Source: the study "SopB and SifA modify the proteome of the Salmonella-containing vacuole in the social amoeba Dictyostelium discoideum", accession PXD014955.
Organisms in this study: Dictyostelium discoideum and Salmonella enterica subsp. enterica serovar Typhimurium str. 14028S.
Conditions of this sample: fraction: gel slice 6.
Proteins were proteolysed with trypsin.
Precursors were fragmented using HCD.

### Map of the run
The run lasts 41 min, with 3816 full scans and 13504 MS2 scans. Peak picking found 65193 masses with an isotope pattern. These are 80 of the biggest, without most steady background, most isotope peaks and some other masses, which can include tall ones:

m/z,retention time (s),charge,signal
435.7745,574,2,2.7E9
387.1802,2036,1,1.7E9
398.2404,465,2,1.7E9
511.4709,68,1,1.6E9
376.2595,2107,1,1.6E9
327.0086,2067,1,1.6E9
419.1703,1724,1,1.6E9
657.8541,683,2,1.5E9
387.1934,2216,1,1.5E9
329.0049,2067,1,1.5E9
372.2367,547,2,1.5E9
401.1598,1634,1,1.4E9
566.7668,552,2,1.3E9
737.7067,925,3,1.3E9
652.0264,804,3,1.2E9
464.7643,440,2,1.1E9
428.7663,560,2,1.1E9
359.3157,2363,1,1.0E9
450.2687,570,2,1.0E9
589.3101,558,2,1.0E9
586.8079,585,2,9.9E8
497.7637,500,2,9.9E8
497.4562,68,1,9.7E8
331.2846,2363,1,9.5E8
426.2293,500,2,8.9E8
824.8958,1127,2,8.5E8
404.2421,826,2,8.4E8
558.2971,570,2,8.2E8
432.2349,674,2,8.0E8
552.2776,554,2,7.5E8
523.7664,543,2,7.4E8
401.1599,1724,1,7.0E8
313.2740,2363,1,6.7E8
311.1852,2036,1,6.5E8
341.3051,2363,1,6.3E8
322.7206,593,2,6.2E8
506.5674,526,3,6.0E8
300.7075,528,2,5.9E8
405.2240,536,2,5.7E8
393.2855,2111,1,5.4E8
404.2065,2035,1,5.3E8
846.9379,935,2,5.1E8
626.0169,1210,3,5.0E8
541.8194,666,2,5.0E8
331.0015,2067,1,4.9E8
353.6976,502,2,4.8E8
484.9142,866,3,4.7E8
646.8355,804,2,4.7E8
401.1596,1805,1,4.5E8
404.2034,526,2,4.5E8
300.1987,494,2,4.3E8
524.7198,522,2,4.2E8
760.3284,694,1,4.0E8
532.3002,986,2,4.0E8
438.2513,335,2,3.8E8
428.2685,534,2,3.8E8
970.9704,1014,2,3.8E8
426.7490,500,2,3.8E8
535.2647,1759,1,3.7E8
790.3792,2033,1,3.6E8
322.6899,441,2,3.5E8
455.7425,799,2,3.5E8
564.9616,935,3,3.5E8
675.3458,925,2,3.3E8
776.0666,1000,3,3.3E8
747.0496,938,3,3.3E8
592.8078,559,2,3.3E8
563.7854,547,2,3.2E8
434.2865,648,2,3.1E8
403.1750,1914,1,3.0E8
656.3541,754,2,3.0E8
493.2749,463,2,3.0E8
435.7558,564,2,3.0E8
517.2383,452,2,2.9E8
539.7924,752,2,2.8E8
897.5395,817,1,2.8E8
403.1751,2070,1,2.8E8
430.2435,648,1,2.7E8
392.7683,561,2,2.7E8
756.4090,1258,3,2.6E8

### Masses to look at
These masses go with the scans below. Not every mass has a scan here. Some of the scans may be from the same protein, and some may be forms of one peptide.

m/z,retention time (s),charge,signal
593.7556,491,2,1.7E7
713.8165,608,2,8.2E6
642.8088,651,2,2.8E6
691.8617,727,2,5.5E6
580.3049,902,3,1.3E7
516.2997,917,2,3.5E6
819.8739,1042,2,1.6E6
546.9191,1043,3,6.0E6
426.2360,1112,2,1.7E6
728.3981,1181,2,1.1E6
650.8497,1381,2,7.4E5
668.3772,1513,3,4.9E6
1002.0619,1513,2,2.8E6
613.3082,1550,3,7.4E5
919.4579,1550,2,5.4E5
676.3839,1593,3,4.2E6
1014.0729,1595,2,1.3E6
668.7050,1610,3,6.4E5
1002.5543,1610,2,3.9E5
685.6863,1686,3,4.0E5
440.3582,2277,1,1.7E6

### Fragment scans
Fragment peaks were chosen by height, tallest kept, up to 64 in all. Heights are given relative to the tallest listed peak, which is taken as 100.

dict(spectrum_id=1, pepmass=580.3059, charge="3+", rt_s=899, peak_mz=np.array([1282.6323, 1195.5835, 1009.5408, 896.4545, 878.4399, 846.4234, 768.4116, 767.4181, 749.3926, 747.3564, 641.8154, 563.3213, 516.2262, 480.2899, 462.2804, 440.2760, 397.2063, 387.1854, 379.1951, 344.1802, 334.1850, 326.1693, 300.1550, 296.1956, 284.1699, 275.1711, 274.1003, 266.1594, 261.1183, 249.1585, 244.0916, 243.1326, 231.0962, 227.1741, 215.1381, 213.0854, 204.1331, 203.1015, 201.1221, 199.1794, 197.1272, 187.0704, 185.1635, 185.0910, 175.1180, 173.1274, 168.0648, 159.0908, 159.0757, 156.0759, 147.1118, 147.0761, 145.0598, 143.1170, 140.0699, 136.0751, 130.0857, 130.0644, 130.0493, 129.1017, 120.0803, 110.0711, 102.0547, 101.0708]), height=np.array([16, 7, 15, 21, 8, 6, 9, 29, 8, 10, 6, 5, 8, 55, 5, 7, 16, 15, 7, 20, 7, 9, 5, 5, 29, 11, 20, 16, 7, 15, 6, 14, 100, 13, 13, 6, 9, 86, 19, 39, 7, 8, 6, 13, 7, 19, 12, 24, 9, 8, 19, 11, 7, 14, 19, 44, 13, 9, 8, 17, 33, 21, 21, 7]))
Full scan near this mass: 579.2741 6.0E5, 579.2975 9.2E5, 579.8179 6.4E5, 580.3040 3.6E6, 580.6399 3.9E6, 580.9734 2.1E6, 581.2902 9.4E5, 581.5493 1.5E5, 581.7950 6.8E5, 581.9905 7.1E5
Interpreted peaks: 147.11 -> y1 +K, 284.17 -> y2 +H, 480.29 -> y4 +PV, 767.42 -> y6 +WT, 896.45 -> y7 +E, 1009.54 -> y8 +L, 1282.63 -> y11 +SGE, 641.82 -> y11^2, 231.10 -> b2 +TE, 344.18 -> b3 +I, 129.10 -> y1-H2O, 130.09 -> y1-NH3, 266.16 -> y2-H2O, 462.28 -> y4-H2O, 563.32 -> y5-H2O, 878.44 -> y7-H2O, 213.09 -> b2-H2O, 326.17 -> b3-H2O, 203.10 -> a2, 145.06 -> internal SG, 159.08 -> internal GE-CO, 173.13 -> internal IS-CO, 187.07 -> internal GE, 197.13 -> internal PV, 199.18 -> internal II-CO, 201.12 -> internal IS, 215.14 -> internal EI-CO, 227.17 -> internal II, 243.13 -> internal EI, 274.10 -> internal SGE, 300.16 -> internal GEL, 334.19 -> internal PVH, 387.19 -> internal ISGE, 102.05 -> imm. E, 110.07 -> imm. H, 159.09 -> imm. W
Proposed peptides:
#1 TEIISGELEWTPVHK | 99%
From: V-type proton ATPase subunit H (vatH, Q8MML6)

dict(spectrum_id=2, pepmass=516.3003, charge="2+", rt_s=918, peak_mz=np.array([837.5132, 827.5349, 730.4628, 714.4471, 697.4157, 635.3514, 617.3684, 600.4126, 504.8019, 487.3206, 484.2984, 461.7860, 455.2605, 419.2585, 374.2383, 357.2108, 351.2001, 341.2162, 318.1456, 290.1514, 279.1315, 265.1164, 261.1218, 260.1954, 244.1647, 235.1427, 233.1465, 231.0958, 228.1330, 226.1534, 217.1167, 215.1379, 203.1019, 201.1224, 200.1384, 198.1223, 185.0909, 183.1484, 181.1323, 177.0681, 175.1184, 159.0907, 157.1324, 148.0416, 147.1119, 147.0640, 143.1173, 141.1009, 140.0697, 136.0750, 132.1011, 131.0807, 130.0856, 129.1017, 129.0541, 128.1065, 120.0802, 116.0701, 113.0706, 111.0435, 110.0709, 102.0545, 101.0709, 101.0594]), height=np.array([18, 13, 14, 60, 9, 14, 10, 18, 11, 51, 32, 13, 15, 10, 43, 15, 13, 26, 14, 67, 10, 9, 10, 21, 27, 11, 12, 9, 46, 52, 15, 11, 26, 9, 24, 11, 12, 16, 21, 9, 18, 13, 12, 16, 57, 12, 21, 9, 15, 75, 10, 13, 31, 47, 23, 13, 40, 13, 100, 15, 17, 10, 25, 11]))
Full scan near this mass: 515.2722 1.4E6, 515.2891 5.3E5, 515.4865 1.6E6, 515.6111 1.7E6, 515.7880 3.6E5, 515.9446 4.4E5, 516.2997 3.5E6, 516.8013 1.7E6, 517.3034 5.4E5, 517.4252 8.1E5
Interpreted peaks: 147.11 -> y1 +K, 260.20 -> y2 +I, 374.24 -> y3 +N, 487.32 -> y4 +L, 244.16 -> y4^2, 714.45 -> y6 +NI, 827.53 -> y7 +L, 318.15 -> b2 +(cam)-M(ox)L, 129.10 -> y1-H2O, 130.09 -> y1-NH3, 357.21 -> y3-NH3, 697.42 -> y6-NH3, 177.07 -> a1, 290.15 -> a2, 484.30 -> prec-CH4SO^2, 341.22 -> internal LNI, 455.26 -> internal NILN
Proposed peptides:
#1 (cam)-M(ox)LNILNIK | 85%
From: V-type proton ATPase subunit H (vatH, Q8MML6)

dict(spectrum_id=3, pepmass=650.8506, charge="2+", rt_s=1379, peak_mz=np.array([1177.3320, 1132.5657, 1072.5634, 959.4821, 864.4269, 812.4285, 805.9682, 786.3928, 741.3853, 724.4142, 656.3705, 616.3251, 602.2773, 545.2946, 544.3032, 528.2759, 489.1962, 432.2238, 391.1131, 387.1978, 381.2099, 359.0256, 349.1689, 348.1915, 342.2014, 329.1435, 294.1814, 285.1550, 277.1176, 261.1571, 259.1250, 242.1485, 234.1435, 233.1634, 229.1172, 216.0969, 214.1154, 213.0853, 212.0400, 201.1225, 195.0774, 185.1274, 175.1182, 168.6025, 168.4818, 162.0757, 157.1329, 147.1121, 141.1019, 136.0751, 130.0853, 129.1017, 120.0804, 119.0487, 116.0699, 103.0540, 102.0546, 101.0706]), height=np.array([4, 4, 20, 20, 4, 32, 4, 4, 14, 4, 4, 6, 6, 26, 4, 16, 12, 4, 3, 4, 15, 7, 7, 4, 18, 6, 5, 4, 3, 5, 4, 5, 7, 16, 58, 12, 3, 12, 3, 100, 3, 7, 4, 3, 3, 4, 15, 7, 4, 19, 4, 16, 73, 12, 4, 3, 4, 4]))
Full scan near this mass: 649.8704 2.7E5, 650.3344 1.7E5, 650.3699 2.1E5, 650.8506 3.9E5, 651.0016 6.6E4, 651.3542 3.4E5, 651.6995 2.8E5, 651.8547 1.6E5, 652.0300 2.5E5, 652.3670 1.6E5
Interpreted peaks: 147.11 -> y1 +K, 234.14 -> y2 +S, 381.21 -> y3 +F, 528.28 -> y4 +F, 741.39 -> y6 +NV, 812.43 -> y7 +A, 959.48 -> y8 +F, 1072.56 -> y9 +L, 229.12 -> b2 +DI, 342.20 -> b3 +L, 129.10 -> y1-H2O, 130.09 -> y1-NH3, 201.12 -> a2, 214.12 -> internal NV, 233.16 -> internal LF-CO, 261.16 -> internal LF, 285.16 -> internal ANV, 432.22 -> internal FANV, 120.08 -> imm. F
Proposed peptides:
#1 DILFANVFFSK | 99%
From: EngB-type G domain-containing protein (DDB_G0268824, Q55EM7)

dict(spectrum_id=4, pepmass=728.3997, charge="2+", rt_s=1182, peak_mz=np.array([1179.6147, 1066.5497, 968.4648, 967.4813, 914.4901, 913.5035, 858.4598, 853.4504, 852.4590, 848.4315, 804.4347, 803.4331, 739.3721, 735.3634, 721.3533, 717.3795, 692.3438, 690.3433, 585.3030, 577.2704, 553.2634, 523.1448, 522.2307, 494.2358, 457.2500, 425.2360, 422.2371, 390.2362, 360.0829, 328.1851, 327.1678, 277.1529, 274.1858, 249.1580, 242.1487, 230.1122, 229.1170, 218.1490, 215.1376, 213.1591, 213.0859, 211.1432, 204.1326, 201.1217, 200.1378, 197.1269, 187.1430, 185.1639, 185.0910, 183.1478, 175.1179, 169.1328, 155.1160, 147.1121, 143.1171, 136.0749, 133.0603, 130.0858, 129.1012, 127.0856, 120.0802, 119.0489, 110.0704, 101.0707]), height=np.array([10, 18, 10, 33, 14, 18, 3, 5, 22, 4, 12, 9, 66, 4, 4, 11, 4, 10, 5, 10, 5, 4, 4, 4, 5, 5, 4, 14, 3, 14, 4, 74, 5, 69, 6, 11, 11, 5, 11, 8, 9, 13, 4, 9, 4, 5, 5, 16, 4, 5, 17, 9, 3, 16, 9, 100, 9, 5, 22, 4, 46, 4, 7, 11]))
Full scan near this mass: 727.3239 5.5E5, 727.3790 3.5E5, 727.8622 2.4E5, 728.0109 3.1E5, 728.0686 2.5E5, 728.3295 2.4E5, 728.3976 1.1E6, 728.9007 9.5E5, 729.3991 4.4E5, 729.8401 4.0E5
Interpreted peaks: 147.11 -> y1 +K, 218.15 -> y2 +A, 422.24 -> y4 +GF, 585.30 -> y5 +Y, 739.37 -> y7 +PG, 852.46 -> y8 +L, 967.48 -> y9 +D, 1066.55 -> y10 +V, 277.15 -> b2 +LY, 390.24 -> b3 +L, 129.10 -> y1-H2O, 130.09 -> y1-NH3, 200.14 -> y2-H2O, 201.12 -> y2-NH3, 249.16 -> a2, 183.15 -> internal LP-CO, 185.16 -> internal LV-CO, 211.14 -> internal LP, 213.16 -> internal LV, 229.12 -> internal DL, 328.19 -> internal LVD, 425.24 -> internal VDLP, 522.23 -> internal PGYGF, 120.08 -> imm. F, 136.07 -> imm. Y
Proposed peptides:
#1 LYLVDLPGYGFAK | 99%
From: EngB-type G domain-containing protein (DDB_G0268824, Q55EM7)

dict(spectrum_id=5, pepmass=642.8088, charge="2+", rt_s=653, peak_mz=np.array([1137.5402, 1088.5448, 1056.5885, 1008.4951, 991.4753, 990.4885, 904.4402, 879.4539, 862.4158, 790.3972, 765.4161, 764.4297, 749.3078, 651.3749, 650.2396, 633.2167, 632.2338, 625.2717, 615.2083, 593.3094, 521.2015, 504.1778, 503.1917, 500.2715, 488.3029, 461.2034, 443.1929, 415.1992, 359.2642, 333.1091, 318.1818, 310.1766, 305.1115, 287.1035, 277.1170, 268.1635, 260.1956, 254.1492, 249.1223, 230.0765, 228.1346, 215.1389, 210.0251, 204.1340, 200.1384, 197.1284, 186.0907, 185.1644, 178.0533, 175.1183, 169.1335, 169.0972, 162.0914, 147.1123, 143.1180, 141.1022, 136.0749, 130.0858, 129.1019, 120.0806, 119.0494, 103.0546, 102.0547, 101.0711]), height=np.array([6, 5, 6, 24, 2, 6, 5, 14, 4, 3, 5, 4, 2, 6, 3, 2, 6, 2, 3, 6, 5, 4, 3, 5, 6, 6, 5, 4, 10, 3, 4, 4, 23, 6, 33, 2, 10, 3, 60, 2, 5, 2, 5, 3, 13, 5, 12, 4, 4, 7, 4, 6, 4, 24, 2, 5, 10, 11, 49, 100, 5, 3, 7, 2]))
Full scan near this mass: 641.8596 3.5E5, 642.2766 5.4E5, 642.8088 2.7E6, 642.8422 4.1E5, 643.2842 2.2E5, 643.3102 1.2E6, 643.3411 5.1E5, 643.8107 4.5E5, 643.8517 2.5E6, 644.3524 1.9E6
Interpreted peaks: 147.11 -> y1 +K, 260.20 -> y2 +I, 359.26 -> y3 +V, 488.30 -> y4 +Q(deam), 651.37 -> y5 +Y, 765.42 -> y6 +N, 879.45 -> y7 +N, 1008.50 -> y8 +E, 1137.54 -> y9 +E, 277.12 -> b2 +FE, 129.10 -> y1-H2O, 130.09 -> y1-NH3, 990.49 -> y8-H2O, 991.48 -> y8-NH3, 249.12 -> a2, 102.05 -> imm. E, 120.08 -> imm. F, 136.07 -> imm. Y
Proposed peptides:
#1 FEENNYQ(deam)VIK | 98%
From: V-type proton ATPase subunit H (vatH, Q8MML6)

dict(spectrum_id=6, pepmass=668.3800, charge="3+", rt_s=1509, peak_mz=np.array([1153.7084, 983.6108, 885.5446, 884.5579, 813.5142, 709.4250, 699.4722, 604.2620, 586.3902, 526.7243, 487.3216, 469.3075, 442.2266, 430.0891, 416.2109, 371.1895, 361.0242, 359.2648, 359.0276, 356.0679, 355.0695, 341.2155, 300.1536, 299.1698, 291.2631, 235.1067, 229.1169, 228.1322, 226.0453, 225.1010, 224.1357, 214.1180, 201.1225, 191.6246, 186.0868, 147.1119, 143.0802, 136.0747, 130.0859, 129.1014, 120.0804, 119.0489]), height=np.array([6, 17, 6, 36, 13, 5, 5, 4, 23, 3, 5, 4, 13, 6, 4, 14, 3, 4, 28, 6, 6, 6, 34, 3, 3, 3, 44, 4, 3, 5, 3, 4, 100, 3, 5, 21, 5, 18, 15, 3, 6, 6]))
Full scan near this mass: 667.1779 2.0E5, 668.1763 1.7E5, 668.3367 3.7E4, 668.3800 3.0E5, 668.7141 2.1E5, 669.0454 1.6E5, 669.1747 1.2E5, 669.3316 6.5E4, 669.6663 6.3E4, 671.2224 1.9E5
Interpreted peaks: 147.11 -> y1 +K, 359.26 -> y3 +LV, 487.32 -> y4 +Q, 586.39 -> y5 +V, 699.47 -> y6 +L, 813.51 -> y7 +N, 884.56 -> y8 +A, 983.61 -> y9 +V, 229.12 -> b2 +DI, 300.15 -> b3 +A, 371.19 -> b4 +A, 442.23 -> b5 +A, 129.10 -> y1-H2O, 130.09 -> y1-NH3, 469.31 -> y4-H2O, 201.12 -> a2, 143.08 -> internal AA, 186.09 -> internal AN, 214.12 -> internal AAA, 228.13 -> internal NL, 235.11 -> internal AY, 299.17 -> internal ANL, 341.22 -> internal LVQ, 136.07 -> imm. Y
Proposed peptides:
#1 DIAAAYSGTGLVANLVQLVK | 99%
From: V-type proton ATPase subunit H (vatH, Q8MML6)

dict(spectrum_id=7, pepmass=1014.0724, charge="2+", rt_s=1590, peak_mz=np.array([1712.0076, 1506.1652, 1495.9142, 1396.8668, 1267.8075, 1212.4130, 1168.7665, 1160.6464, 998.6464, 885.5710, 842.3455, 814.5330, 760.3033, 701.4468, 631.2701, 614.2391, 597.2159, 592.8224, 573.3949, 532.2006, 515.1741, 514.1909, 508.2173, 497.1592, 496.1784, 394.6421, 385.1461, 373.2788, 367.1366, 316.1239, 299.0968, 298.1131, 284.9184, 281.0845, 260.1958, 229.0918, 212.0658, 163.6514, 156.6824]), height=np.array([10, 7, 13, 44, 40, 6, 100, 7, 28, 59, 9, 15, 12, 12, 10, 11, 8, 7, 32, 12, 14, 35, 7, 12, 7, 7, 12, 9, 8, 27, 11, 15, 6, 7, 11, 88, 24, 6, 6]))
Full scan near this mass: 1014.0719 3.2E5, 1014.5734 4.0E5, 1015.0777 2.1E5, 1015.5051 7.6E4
Interpreted peaks: 260.20 -> y2 +LK, 373.28 -> y3 +L, 573.39 -> y5 +SL, 701.45 -> y6 +Q, 814.53 -> y7 +L, 885.57 -> y8 +A, 998.65 -> y9 +I, 1168.77 -> y11 +GL, 1396.87 -> y13 +EV, 1712.01 -> y16 +SEV, 229.09 -> b2 +NN, 316.12 -> b3 +S, 532.20 -> b5 +SE, 631.27 -> b6 +V, 760.30 -> b7 +E, 212.07 -> b2-NH3, 298.11 -> b3-H2O, 299.10 -> b3-NH3, 385.15 -> b4-H2O, 514.19 -> b5-H2O, 515.17 -> b5-NH3, 614.24 -> b6-NH3, 842.35 -> b8-NH3
Proposed peptides:
#1 NNSSEVEVGLIALQSLLLK | 99%
From: V-type proton ATPase subunit H (vatH, Q8MML6)

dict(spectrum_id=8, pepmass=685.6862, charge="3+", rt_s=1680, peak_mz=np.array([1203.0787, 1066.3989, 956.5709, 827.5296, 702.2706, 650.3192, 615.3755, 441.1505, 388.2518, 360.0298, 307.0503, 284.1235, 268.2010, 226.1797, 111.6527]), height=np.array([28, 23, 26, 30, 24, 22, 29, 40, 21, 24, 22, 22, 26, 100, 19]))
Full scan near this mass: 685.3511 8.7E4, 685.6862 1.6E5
Interpreted peaks: 388.25 -> y4, 615.38 -> y6 +IN, 827.53 -> y8 +VL, 956.57 -> y9 +E, 702.27 -> b6, 284.12 -> internal PAD
Proposed peptides:
#1 WGDDDIPADIEVLINGLAK as its M+1 isotope | 90%
From: V-type proton ATPase subunit H (vatH, Q8MML6)

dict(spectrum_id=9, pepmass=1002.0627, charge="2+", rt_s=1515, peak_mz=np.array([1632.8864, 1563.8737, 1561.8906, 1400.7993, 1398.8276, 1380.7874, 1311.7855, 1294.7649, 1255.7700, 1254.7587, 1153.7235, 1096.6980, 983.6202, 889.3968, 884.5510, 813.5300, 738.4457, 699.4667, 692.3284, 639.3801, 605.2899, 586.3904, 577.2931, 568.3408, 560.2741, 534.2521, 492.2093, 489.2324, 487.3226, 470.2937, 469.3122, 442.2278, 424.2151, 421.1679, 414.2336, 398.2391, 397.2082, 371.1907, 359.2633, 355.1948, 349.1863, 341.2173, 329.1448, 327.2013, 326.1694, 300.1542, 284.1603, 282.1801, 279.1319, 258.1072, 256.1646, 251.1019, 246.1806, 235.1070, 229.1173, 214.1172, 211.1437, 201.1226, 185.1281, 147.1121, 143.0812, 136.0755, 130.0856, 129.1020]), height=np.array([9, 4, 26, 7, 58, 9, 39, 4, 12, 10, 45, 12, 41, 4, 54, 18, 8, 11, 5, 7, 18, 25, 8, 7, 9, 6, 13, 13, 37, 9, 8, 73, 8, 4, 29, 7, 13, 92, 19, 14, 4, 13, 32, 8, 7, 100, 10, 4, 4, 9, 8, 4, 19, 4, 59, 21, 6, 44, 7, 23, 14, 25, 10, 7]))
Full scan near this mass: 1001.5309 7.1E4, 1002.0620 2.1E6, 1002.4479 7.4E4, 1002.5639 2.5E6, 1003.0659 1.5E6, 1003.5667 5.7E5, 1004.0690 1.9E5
Same neutral mass as scan 6, in a different charge state and at about the same time. Recurring here: that scan's b5, y1, y3, y4, y5, y6, y8 and y9.
Interpreted peaks: 147.11 -> y1 +K, 246.18 -> y2 +V, 359.26 -> y3 +L, 487.32 -> y4 +Q, 586.39 -> y5 +V, 699.47 -> y6 +L, 884.55 -> y8 +AN, 983.62 -> y9 +V, 1096.70 -> y10 +L, 1153.72 -> y11 +G, 1311.79 -> y13 +GT, 1398.83 -> y14 +S, 1561.89 -> y15 +Y, 229.12 -> b2 +DI, 300.15 -> b3 +A, 371.19 -> b4 +A, 442.23 -> b5 +A, 605.29 -> b6 +Y, 692.33 -> b7 +S, 129.10 -> y1-H2O, 130.09 -> y1-NH3, 469.31 -> y4-H2O, 470.29 -> y4-NH3, 1294.76 -> y13-NH3, 424.22 -> b5-H2O, 889.40 -> b10-H2O, 201.12 -> a2, 414.23 -> a5, 577.29 -> a6, 143.08 -> internal AA, 185.13 -> internal IA, 214.12 -> internal AAA, 235.11 -> internal AY, 251.10 -> internal YS, 256.16 -> internal IAA, 327.20 -> internal NLV, 341.22 -> internal LVQ, 398.24 -> internal LVAN, 136.08 -> imm. Y
Proposed peptides:
#1 DIAAAYSGTGLVANLVQLVK | 99%
From: V-type proton ATPase subunit H (vatH, Q8MML6)

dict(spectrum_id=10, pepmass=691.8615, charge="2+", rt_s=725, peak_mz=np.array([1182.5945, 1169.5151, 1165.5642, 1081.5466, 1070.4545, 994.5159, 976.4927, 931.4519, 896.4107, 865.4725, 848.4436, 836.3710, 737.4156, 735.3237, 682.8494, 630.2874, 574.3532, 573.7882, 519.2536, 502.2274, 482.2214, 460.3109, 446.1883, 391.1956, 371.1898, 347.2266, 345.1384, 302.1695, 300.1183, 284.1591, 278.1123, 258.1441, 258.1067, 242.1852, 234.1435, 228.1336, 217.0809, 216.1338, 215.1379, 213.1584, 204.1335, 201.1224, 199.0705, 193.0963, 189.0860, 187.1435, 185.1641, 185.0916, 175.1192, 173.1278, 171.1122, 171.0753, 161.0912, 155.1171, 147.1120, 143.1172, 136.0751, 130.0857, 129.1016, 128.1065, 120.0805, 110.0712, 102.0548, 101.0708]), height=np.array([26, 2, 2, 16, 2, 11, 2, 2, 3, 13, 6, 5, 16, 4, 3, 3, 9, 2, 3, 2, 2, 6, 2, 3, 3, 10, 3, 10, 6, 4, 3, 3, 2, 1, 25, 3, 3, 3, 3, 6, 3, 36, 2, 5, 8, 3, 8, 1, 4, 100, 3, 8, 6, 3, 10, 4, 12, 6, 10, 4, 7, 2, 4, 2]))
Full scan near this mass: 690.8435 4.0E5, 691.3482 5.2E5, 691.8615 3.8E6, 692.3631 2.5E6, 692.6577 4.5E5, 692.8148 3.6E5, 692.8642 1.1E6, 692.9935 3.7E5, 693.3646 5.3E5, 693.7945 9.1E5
Interpreted peaks: 147.11 -> y1 +K, 234.14 -> y2 +S, 347.23 -> y3 +I, 460.31 -> y4 +L, 574.35 -> y5 +N, 737.42 -> y6 +Y, 865.47 -> y7 +Q, 994.52 -> y8 +E, 1081.55 -> y9 +S, 1182.59 -> y10 +T, 201.12 -> b2 +SI, 302.17 -> b3 +T, 129.10 -> y1-H2O, 130.09 -> y1-NH3, 216.13 -> y2-H2O, 848.44 -> y7-NH3, 1165.56 -> y10-NH3, 284.16 -> b3-H2O, 371.19 -> b4-H2O, 173.13 -> a2, 682.85 -> prec-H2O^2, 161.09 -> internal TS-CO, 171.08 -> internal TS-H2O, 187.14 -> internal IT-CO, 189.09 -> internal TS, 199.07 -> internal SE-H2O, 215.14 -> internal IT, 217.08 -> internal SE, 228.13 -> internal NL, 258.11 -> internal EQ, 278.11 -> internal YN, 345.14 -> internal SEQ, 391.20 -> internal YNL, 446.19 -> internal TSEQ, 519.25 -> internal QYNL, 101.07 -> imm. Q, 102.05 -> imm. E, 136.08 -> imm. Y
Proposed peptides:
#1 SITSEQYNLISK | 99%
From: V-type proton ATPase subunit H (vatH, Q8MML6)

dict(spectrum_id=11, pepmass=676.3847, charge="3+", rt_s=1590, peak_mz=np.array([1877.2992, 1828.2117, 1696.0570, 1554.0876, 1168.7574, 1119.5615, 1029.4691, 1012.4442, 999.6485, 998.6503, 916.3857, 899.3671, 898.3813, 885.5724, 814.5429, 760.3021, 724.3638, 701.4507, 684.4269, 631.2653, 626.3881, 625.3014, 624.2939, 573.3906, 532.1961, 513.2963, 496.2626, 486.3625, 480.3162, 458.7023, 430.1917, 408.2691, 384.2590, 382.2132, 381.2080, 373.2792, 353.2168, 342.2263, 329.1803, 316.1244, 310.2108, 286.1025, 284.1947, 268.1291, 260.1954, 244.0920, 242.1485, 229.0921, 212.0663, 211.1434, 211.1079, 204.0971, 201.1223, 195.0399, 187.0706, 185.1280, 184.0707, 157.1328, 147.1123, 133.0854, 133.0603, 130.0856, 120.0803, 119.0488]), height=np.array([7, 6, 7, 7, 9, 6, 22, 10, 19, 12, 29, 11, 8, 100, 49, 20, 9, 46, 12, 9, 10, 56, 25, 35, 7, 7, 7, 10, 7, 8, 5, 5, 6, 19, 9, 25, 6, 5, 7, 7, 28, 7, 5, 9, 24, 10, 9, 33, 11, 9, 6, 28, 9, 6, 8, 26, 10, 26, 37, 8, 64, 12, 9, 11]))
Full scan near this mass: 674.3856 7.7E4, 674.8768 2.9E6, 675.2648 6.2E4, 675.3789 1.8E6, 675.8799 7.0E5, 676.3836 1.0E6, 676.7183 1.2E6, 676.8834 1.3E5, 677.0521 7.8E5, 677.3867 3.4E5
Same neutral mass as scan 7, at another charge and at about the same time. Shared peaks include scan 7's y2, y3, y5, y6, y7, y8, y9 and y11.
Interpreted peaks: 147.11 -> y1 +K, 260.20 -> y2 +L, 373.28 -> y3 +L, 486.36 -> y4 +L, 573.39 -> y5 +S, 701.45 -> y6 +Q, 814.54 -> y7 +L, 885.57 -> y8 +A, 998.65 -> y9 +I, 1168.76 -> y11 +GL, 229.09 -> b2 +NN, 316.12 -> b3 +S, 532.20 -> b5 +SE, 631.27 -> b6 +V, 760.30 -> b7 +E, 916.39 -> b9 +VG, 1029.47 -> b10 +L, 130.09 -> y1-NH3, 684.43 -> y6-NH3, 342.23 -> y6-H2O^2, 212.07 -> b2-NH3, 898.38 -> b9-H2O, 899.37 -> b9-NH3, 1012.44 -> b10-NH3, 157.13 -> internal IA-CO, 185.13 -> internal IA, 201.12 -> internal SL, 242.15 -> internal LQ, 284.19 -> internal GLI, 329.18 -> internal LQS
Proposed peptides:
#1 NNSSEVEVGLIALQSLLLK | 99%
From: V-type proton ATPase subunit H (vatH, Q8MML6)

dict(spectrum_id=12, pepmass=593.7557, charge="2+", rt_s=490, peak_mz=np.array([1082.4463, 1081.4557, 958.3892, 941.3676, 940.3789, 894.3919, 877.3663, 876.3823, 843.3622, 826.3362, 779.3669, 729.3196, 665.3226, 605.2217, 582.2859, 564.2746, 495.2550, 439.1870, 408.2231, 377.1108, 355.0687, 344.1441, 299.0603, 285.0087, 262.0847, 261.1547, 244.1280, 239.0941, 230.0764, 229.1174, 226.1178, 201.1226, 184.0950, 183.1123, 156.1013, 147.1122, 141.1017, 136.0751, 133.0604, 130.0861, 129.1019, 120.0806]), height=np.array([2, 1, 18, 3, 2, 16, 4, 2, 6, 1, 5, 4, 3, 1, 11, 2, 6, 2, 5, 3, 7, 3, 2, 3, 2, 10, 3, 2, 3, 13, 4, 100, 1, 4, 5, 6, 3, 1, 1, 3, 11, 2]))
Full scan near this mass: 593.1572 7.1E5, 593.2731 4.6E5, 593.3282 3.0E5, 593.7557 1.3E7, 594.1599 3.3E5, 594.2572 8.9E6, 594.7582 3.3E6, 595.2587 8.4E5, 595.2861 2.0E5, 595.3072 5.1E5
Interpreted peaks: 147.11 -> y1 +K, 261.15 -> y2 +N, 408.22 -> y3 +F, 495.26 -> y4 +S, 582.29 -> y5 +S, 729.32 -> y6 +M(ox), 843.36 -> y7 +N, 958.39 -> y8 +D, 229.12 -> b2 +DI, 344.14 -> b3 +D, 605.22 -> b5 +NM(ox), 129.10 -> y1-H2O, 130.09 -> y1-NH3, 244.13 -> y2-NH3, 564.27 -> y5-H2O, 665.32 -> y6-CH4SO, 779.37 -> y7-CH4SO, 826.34 -> y7-NH3, 894.39 -> y8-CH4SO, 940.38 -> y8-H2O, 941.37 -> y8-NH3, 201.12 -> a2, 230.08 -> internal DN, 262.08 -> internal NM(ox), 377.11 -> internal DNM(ox), 120.08 -> imm. F
Proposed peptides:
#1 DIDNM(ox)SSFNK | 99%
From: V-type proton ATPase subunit H (vatH, Q8MML6)

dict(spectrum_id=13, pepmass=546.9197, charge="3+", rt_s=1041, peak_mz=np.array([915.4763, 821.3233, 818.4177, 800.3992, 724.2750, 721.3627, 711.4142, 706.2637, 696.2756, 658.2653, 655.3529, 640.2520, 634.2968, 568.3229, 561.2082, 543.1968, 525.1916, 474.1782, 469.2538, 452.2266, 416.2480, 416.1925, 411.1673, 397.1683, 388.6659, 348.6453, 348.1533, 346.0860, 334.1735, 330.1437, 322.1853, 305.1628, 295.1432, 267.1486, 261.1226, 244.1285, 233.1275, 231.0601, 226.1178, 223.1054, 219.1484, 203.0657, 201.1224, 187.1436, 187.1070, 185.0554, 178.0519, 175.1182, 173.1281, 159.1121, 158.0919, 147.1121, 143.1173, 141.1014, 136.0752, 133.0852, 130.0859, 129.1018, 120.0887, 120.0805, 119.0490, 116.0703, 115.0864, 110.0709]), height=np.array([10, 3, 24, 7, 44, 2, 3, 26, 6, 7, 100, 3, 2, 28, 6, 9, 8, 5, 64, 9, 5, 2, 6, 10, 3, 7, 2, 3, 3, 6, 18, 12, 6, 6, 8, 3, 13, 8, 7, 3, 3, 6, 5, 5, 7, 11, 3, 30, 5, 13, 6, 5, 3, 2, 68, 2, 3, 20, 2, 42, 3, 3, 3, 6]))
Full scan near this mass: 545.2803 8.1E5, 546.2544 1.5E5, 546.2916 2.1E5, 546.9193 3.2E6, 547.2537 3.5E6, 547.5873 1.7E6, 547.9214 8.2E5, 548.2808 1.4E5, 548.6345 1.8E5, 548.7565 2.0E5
Interpreted peaks: 175.12 -> y1 +R, 322.19 -> y2 +F, 469.25 -> y3 +F, 568.32 -> y4 +V, 655.35 -> y5 +S, 818.42 -> y6 +Y, 915.48 -> y7 +P, 231.06 -> b2 +DD, 346.09 -> b3 +D, 474.18 -> b4 +K, 561.21 -> b5 +S, 724.28 -> b6 +Y, 821.32 -> b7 +P, 411.17 -> b7^2, 158.09 -> y1-NH3, 305.16 -> y2-NH3, 452.23 -> y3-NH3, 800.40 -> y6-H2O, 543.20 -> b5-H2O, 706.26 -> b6-H2O, 203.07 -> a2, 696.28 -> a6, 159.11 -> internal SV-CO, 187.11 -> internal SV, 233.13 -> internal YP-CO, 244.13 -> internal DK, 261.12 -> internal YP, 267.15 -> internal FF-CO, 295.14 -> internal FF, 330.14 -> internal SYP-H2O, 334.17 -> internal SVF, 348.15 -> internal SYP, 120.08 -> imm. F, 136.08 -> imm. Y
Proposed peptides:
#1 DDDKSYPYSVFFR | 99%
From: V-type proton ATPase subunit H (vatH, Q8MML6)

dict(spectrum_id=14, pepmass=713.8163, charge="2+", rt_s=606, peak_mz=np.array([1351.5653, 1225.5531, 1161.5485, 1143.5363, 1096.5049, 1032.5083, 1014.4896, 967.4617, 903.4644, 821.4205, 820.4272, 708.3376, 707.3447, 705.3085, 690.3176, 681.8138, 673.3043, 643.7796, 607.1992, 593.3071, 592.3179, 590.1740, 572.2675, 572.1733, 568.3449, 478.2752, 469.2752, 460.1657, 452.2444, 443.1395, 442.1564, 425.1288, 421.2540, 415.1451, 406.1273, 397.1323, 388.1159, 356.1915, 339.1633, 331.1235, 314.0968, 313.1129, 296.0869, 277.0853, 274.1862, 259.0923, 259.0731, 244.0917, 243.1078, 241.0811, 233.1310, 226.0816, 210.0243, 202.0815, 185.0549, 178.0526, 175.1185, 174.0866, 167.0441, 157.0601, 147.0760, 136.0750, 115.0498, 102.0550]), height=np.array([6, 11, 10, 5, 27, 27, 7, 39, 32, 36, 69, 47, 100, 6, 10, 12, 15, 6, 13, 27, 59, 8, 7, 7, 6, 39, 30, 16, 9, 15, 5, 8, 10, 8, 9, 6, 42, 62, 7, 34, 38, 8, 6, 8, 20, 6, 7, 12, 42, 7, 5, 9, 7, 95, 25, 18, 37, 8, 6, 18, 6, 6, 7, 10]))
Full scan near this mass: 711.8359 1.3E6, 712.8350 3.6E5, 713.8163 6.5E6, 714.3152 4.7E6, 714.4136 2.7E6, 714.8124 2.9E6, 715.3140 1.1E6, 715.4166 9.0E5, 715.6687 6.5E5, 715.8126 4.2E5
Interpreted peaks: 175.12 -> y1 +R, 274.19 -> y2 +V, 421.25 -> y3 +F, 478.28 -> y4 +G, 592.32 -> y5 +N, 707.34 -> y6 +D, 820.43 -> y7 +I, 967.46 -> y8 +M(ox), 1096.50 -> y9 +E, 1225.55 -> y10 +E, 202.08 -> b2 +SN, 331.12 -> b3 +E, 460.17 -> b4 +E, 607.20 -> b5 +M(ox), 690.32 -> y6-NH3, 903.46 -> y8-CH4SO, 1032.51 -> y9-CH4SO, 1161.55 -> y10-CH4SO, 185.05 -> b2-NH3, 313.11 -> b3-H2O, 314.10 -> b3-NH3, 442.16 -> b4-H2O, 443.14 -> b4-NH3, 590.17 -> b5-NH3, 174.09 -> a2, 681.81 -> prec-CH4SO^2, 226.08 -> internal NE-H2O, 241.08 -> internal EE-H2O, 244.09 -> internal NE, 259.07 -> internal EM(ox)-H2O, 259.09 -> internal EE, 277.09 -> internal EM(ox), 388.12 -> internal EEM(ox)-H2O, 406.13 -> internal EEM(ox), 102.06 -> imm. E
Proposed peptides:
#1 SNEEM(ox)IDNGFVR | 99%
From: V-type proton ATPase subunit H (vatH, Q8MML6)

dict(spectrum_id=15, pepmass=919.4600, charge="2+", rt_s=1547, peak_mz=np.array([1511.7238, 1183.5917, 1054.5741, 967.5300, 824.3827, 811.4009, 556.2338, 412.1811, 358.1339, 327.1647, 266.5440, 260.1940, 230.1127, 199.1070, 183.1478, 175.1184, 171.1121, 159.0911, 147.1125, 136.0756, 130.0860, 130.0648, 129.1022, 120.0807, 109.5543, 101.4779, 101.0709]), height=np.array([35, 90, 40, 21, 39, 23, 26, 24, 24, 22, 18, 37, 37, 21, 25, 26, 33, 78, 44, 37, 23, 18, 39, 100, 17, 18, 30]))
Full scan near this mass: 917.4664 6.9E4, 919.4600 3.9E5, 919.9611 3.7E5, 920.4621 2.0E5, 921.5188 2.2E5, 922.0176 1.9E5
Interpreted peaks: 147.11 -> y1 +K, 260.19 -> y2 +L, 967.53 -> y7, 1054.57 -> y8 +S, 1183.59 -> y9 +E, 1511.72 -> y12 +NDV, 199.11 -> b2 +PT, 327.16 -> b3 +Q, 556.23 -> b5 +ND, 129.10 -> y1-H2O, 130.09 -> y1-NH3, 811.40 -> y13-H2O^2, 171.11 -> a2, 230.11 -> internal TQ, 358.13 -> internal QND, 101.07 -> imm. Q, 120.08 -> imm. F, 159.09 -> imm. W
Proposed peptides:
#1 PTQNDVESFFNWILK | 99%
From: V-type proton ATPase subunit H (vatH, Q8MML6)

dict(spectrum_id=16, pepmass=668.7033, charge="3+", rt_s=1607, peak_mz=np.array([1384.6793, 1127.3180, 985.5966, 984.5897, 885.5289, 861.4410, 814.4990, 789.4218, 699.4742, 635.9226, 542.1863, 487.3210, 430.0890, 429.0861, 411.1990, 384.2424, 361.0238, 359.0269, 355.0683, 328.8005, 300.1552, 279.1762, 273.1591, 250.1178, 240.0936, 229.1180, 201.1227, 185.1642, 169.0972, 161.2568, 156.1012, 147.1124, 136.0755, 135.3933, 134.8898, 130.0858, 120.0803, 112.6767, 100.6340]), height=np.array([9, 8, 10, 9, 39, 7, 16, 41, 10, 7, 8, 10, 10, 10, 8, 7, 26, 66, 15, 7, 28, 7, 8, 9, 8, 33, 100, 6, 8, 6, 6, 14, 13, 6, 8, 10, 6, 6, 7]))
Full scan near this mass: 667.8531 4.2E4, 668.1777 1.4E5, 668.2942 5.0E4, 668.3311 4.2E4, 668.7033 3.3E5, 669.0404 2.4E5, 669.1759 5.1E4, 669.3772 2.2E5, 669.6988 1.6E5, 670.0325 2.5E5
Compared with scan 6, the neutral mass is about 0.97 Da heavier. The peaks in common include scan 6's b2, b3, y1, y4 and y6. Moved by the same mass: that scan's y7 to 814.50, y8 to 885.53, y9 to 984.59.
Interpreted peaks: 147.11 -> y1 +K, 487.32 -> y4 +QLV, 699.47 -> y6 +LV, 814.50 -> y7 +N(deam), 885.53 -> y8 +A, 984.59 -> y9 +V, 229.12 -> b2 +DI, 300.16 -> b3 +A, 130.09 -> y1-NH3, 201.12 -> a2, 136.08 -> imm. Y, 985.60 -> y9 isotope
Proposed peptides:
#1 DIAAAYSGTGLVAN(deam)LVQLVK | 90%
From: V-type proton ATPase subunit H (vatH, Q8MML6)

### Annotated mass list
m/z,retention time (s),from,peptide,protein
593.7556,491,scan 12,DIDNM(ox)SSFNK,vatH
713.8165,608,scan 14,SNEEM(ox)IDNGFVR,vatH
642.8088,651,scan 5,FEENNYQ(deam)VIK,vatH
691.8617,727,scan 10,SITSEQYNLISK,vatH
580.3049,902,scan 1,TEIISGELEWTPVHK,vatH
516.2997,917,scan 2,(cam)-M(ox)LNILNIK,vatH
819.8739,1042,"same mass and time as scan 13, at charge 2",DDDKSYPYSVFFR,vatH
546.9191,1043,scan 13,DDDKSYPYSVFFR,vatH
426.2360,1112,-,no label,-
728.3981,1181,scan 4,LYLVDLPGYGFAK,EngB-type G domain-containing protein (Q55EM7)
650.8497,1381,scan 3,DILFANVFFSK,EngB-type G domain-containing protein (Q55EM7)
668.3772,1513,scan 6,DIAAAYSGTGLVANLVQLVK,vatH
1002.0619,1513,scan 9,DIAAAYSGTGLVANLVQLVK,vatH
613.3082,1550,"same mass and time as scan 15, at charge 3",PTQNDVESFFNWILK,vatH
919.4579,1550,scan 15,PTQNDVESFFNWILK,vatH
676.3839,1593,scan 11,NNSSEVEVGLIALQSLLLK,vatH
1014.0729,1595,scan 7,NNSSEVEVGLIALQSLLLK,vatH
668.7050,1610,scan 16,DIAAAYSGTGLVAN(deam)LVQLVK,vatH
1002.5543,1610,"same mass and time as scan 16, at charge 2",DIAAAYSGTGLVAN(deam)LVQLVK,vatH
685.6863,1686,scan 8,WGDDDIPADIEVLINGLAK as its M+1 isotope,vatH
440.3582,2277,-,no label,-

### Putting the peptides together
- Scans 1, 2, 5, 6, 7, 8, 9, 10, 11, 12, 13, 14, 15 and 16: 11 peptides of V-type proton ATPase subunit H (vatH, Q8MML6). These scans cover residues 39-50, 114-126, 152-166, 171-189, 237-256, 280-299, 301-329, 332-346 and 358-367 of its 445 residues.
- Scans 3 and 4: 2 peptides of EngB-type G domain-containing protein (DDB_G0268824, Q55EM7). These scans cover residues 202-212 and 278-290 of its 432 residues.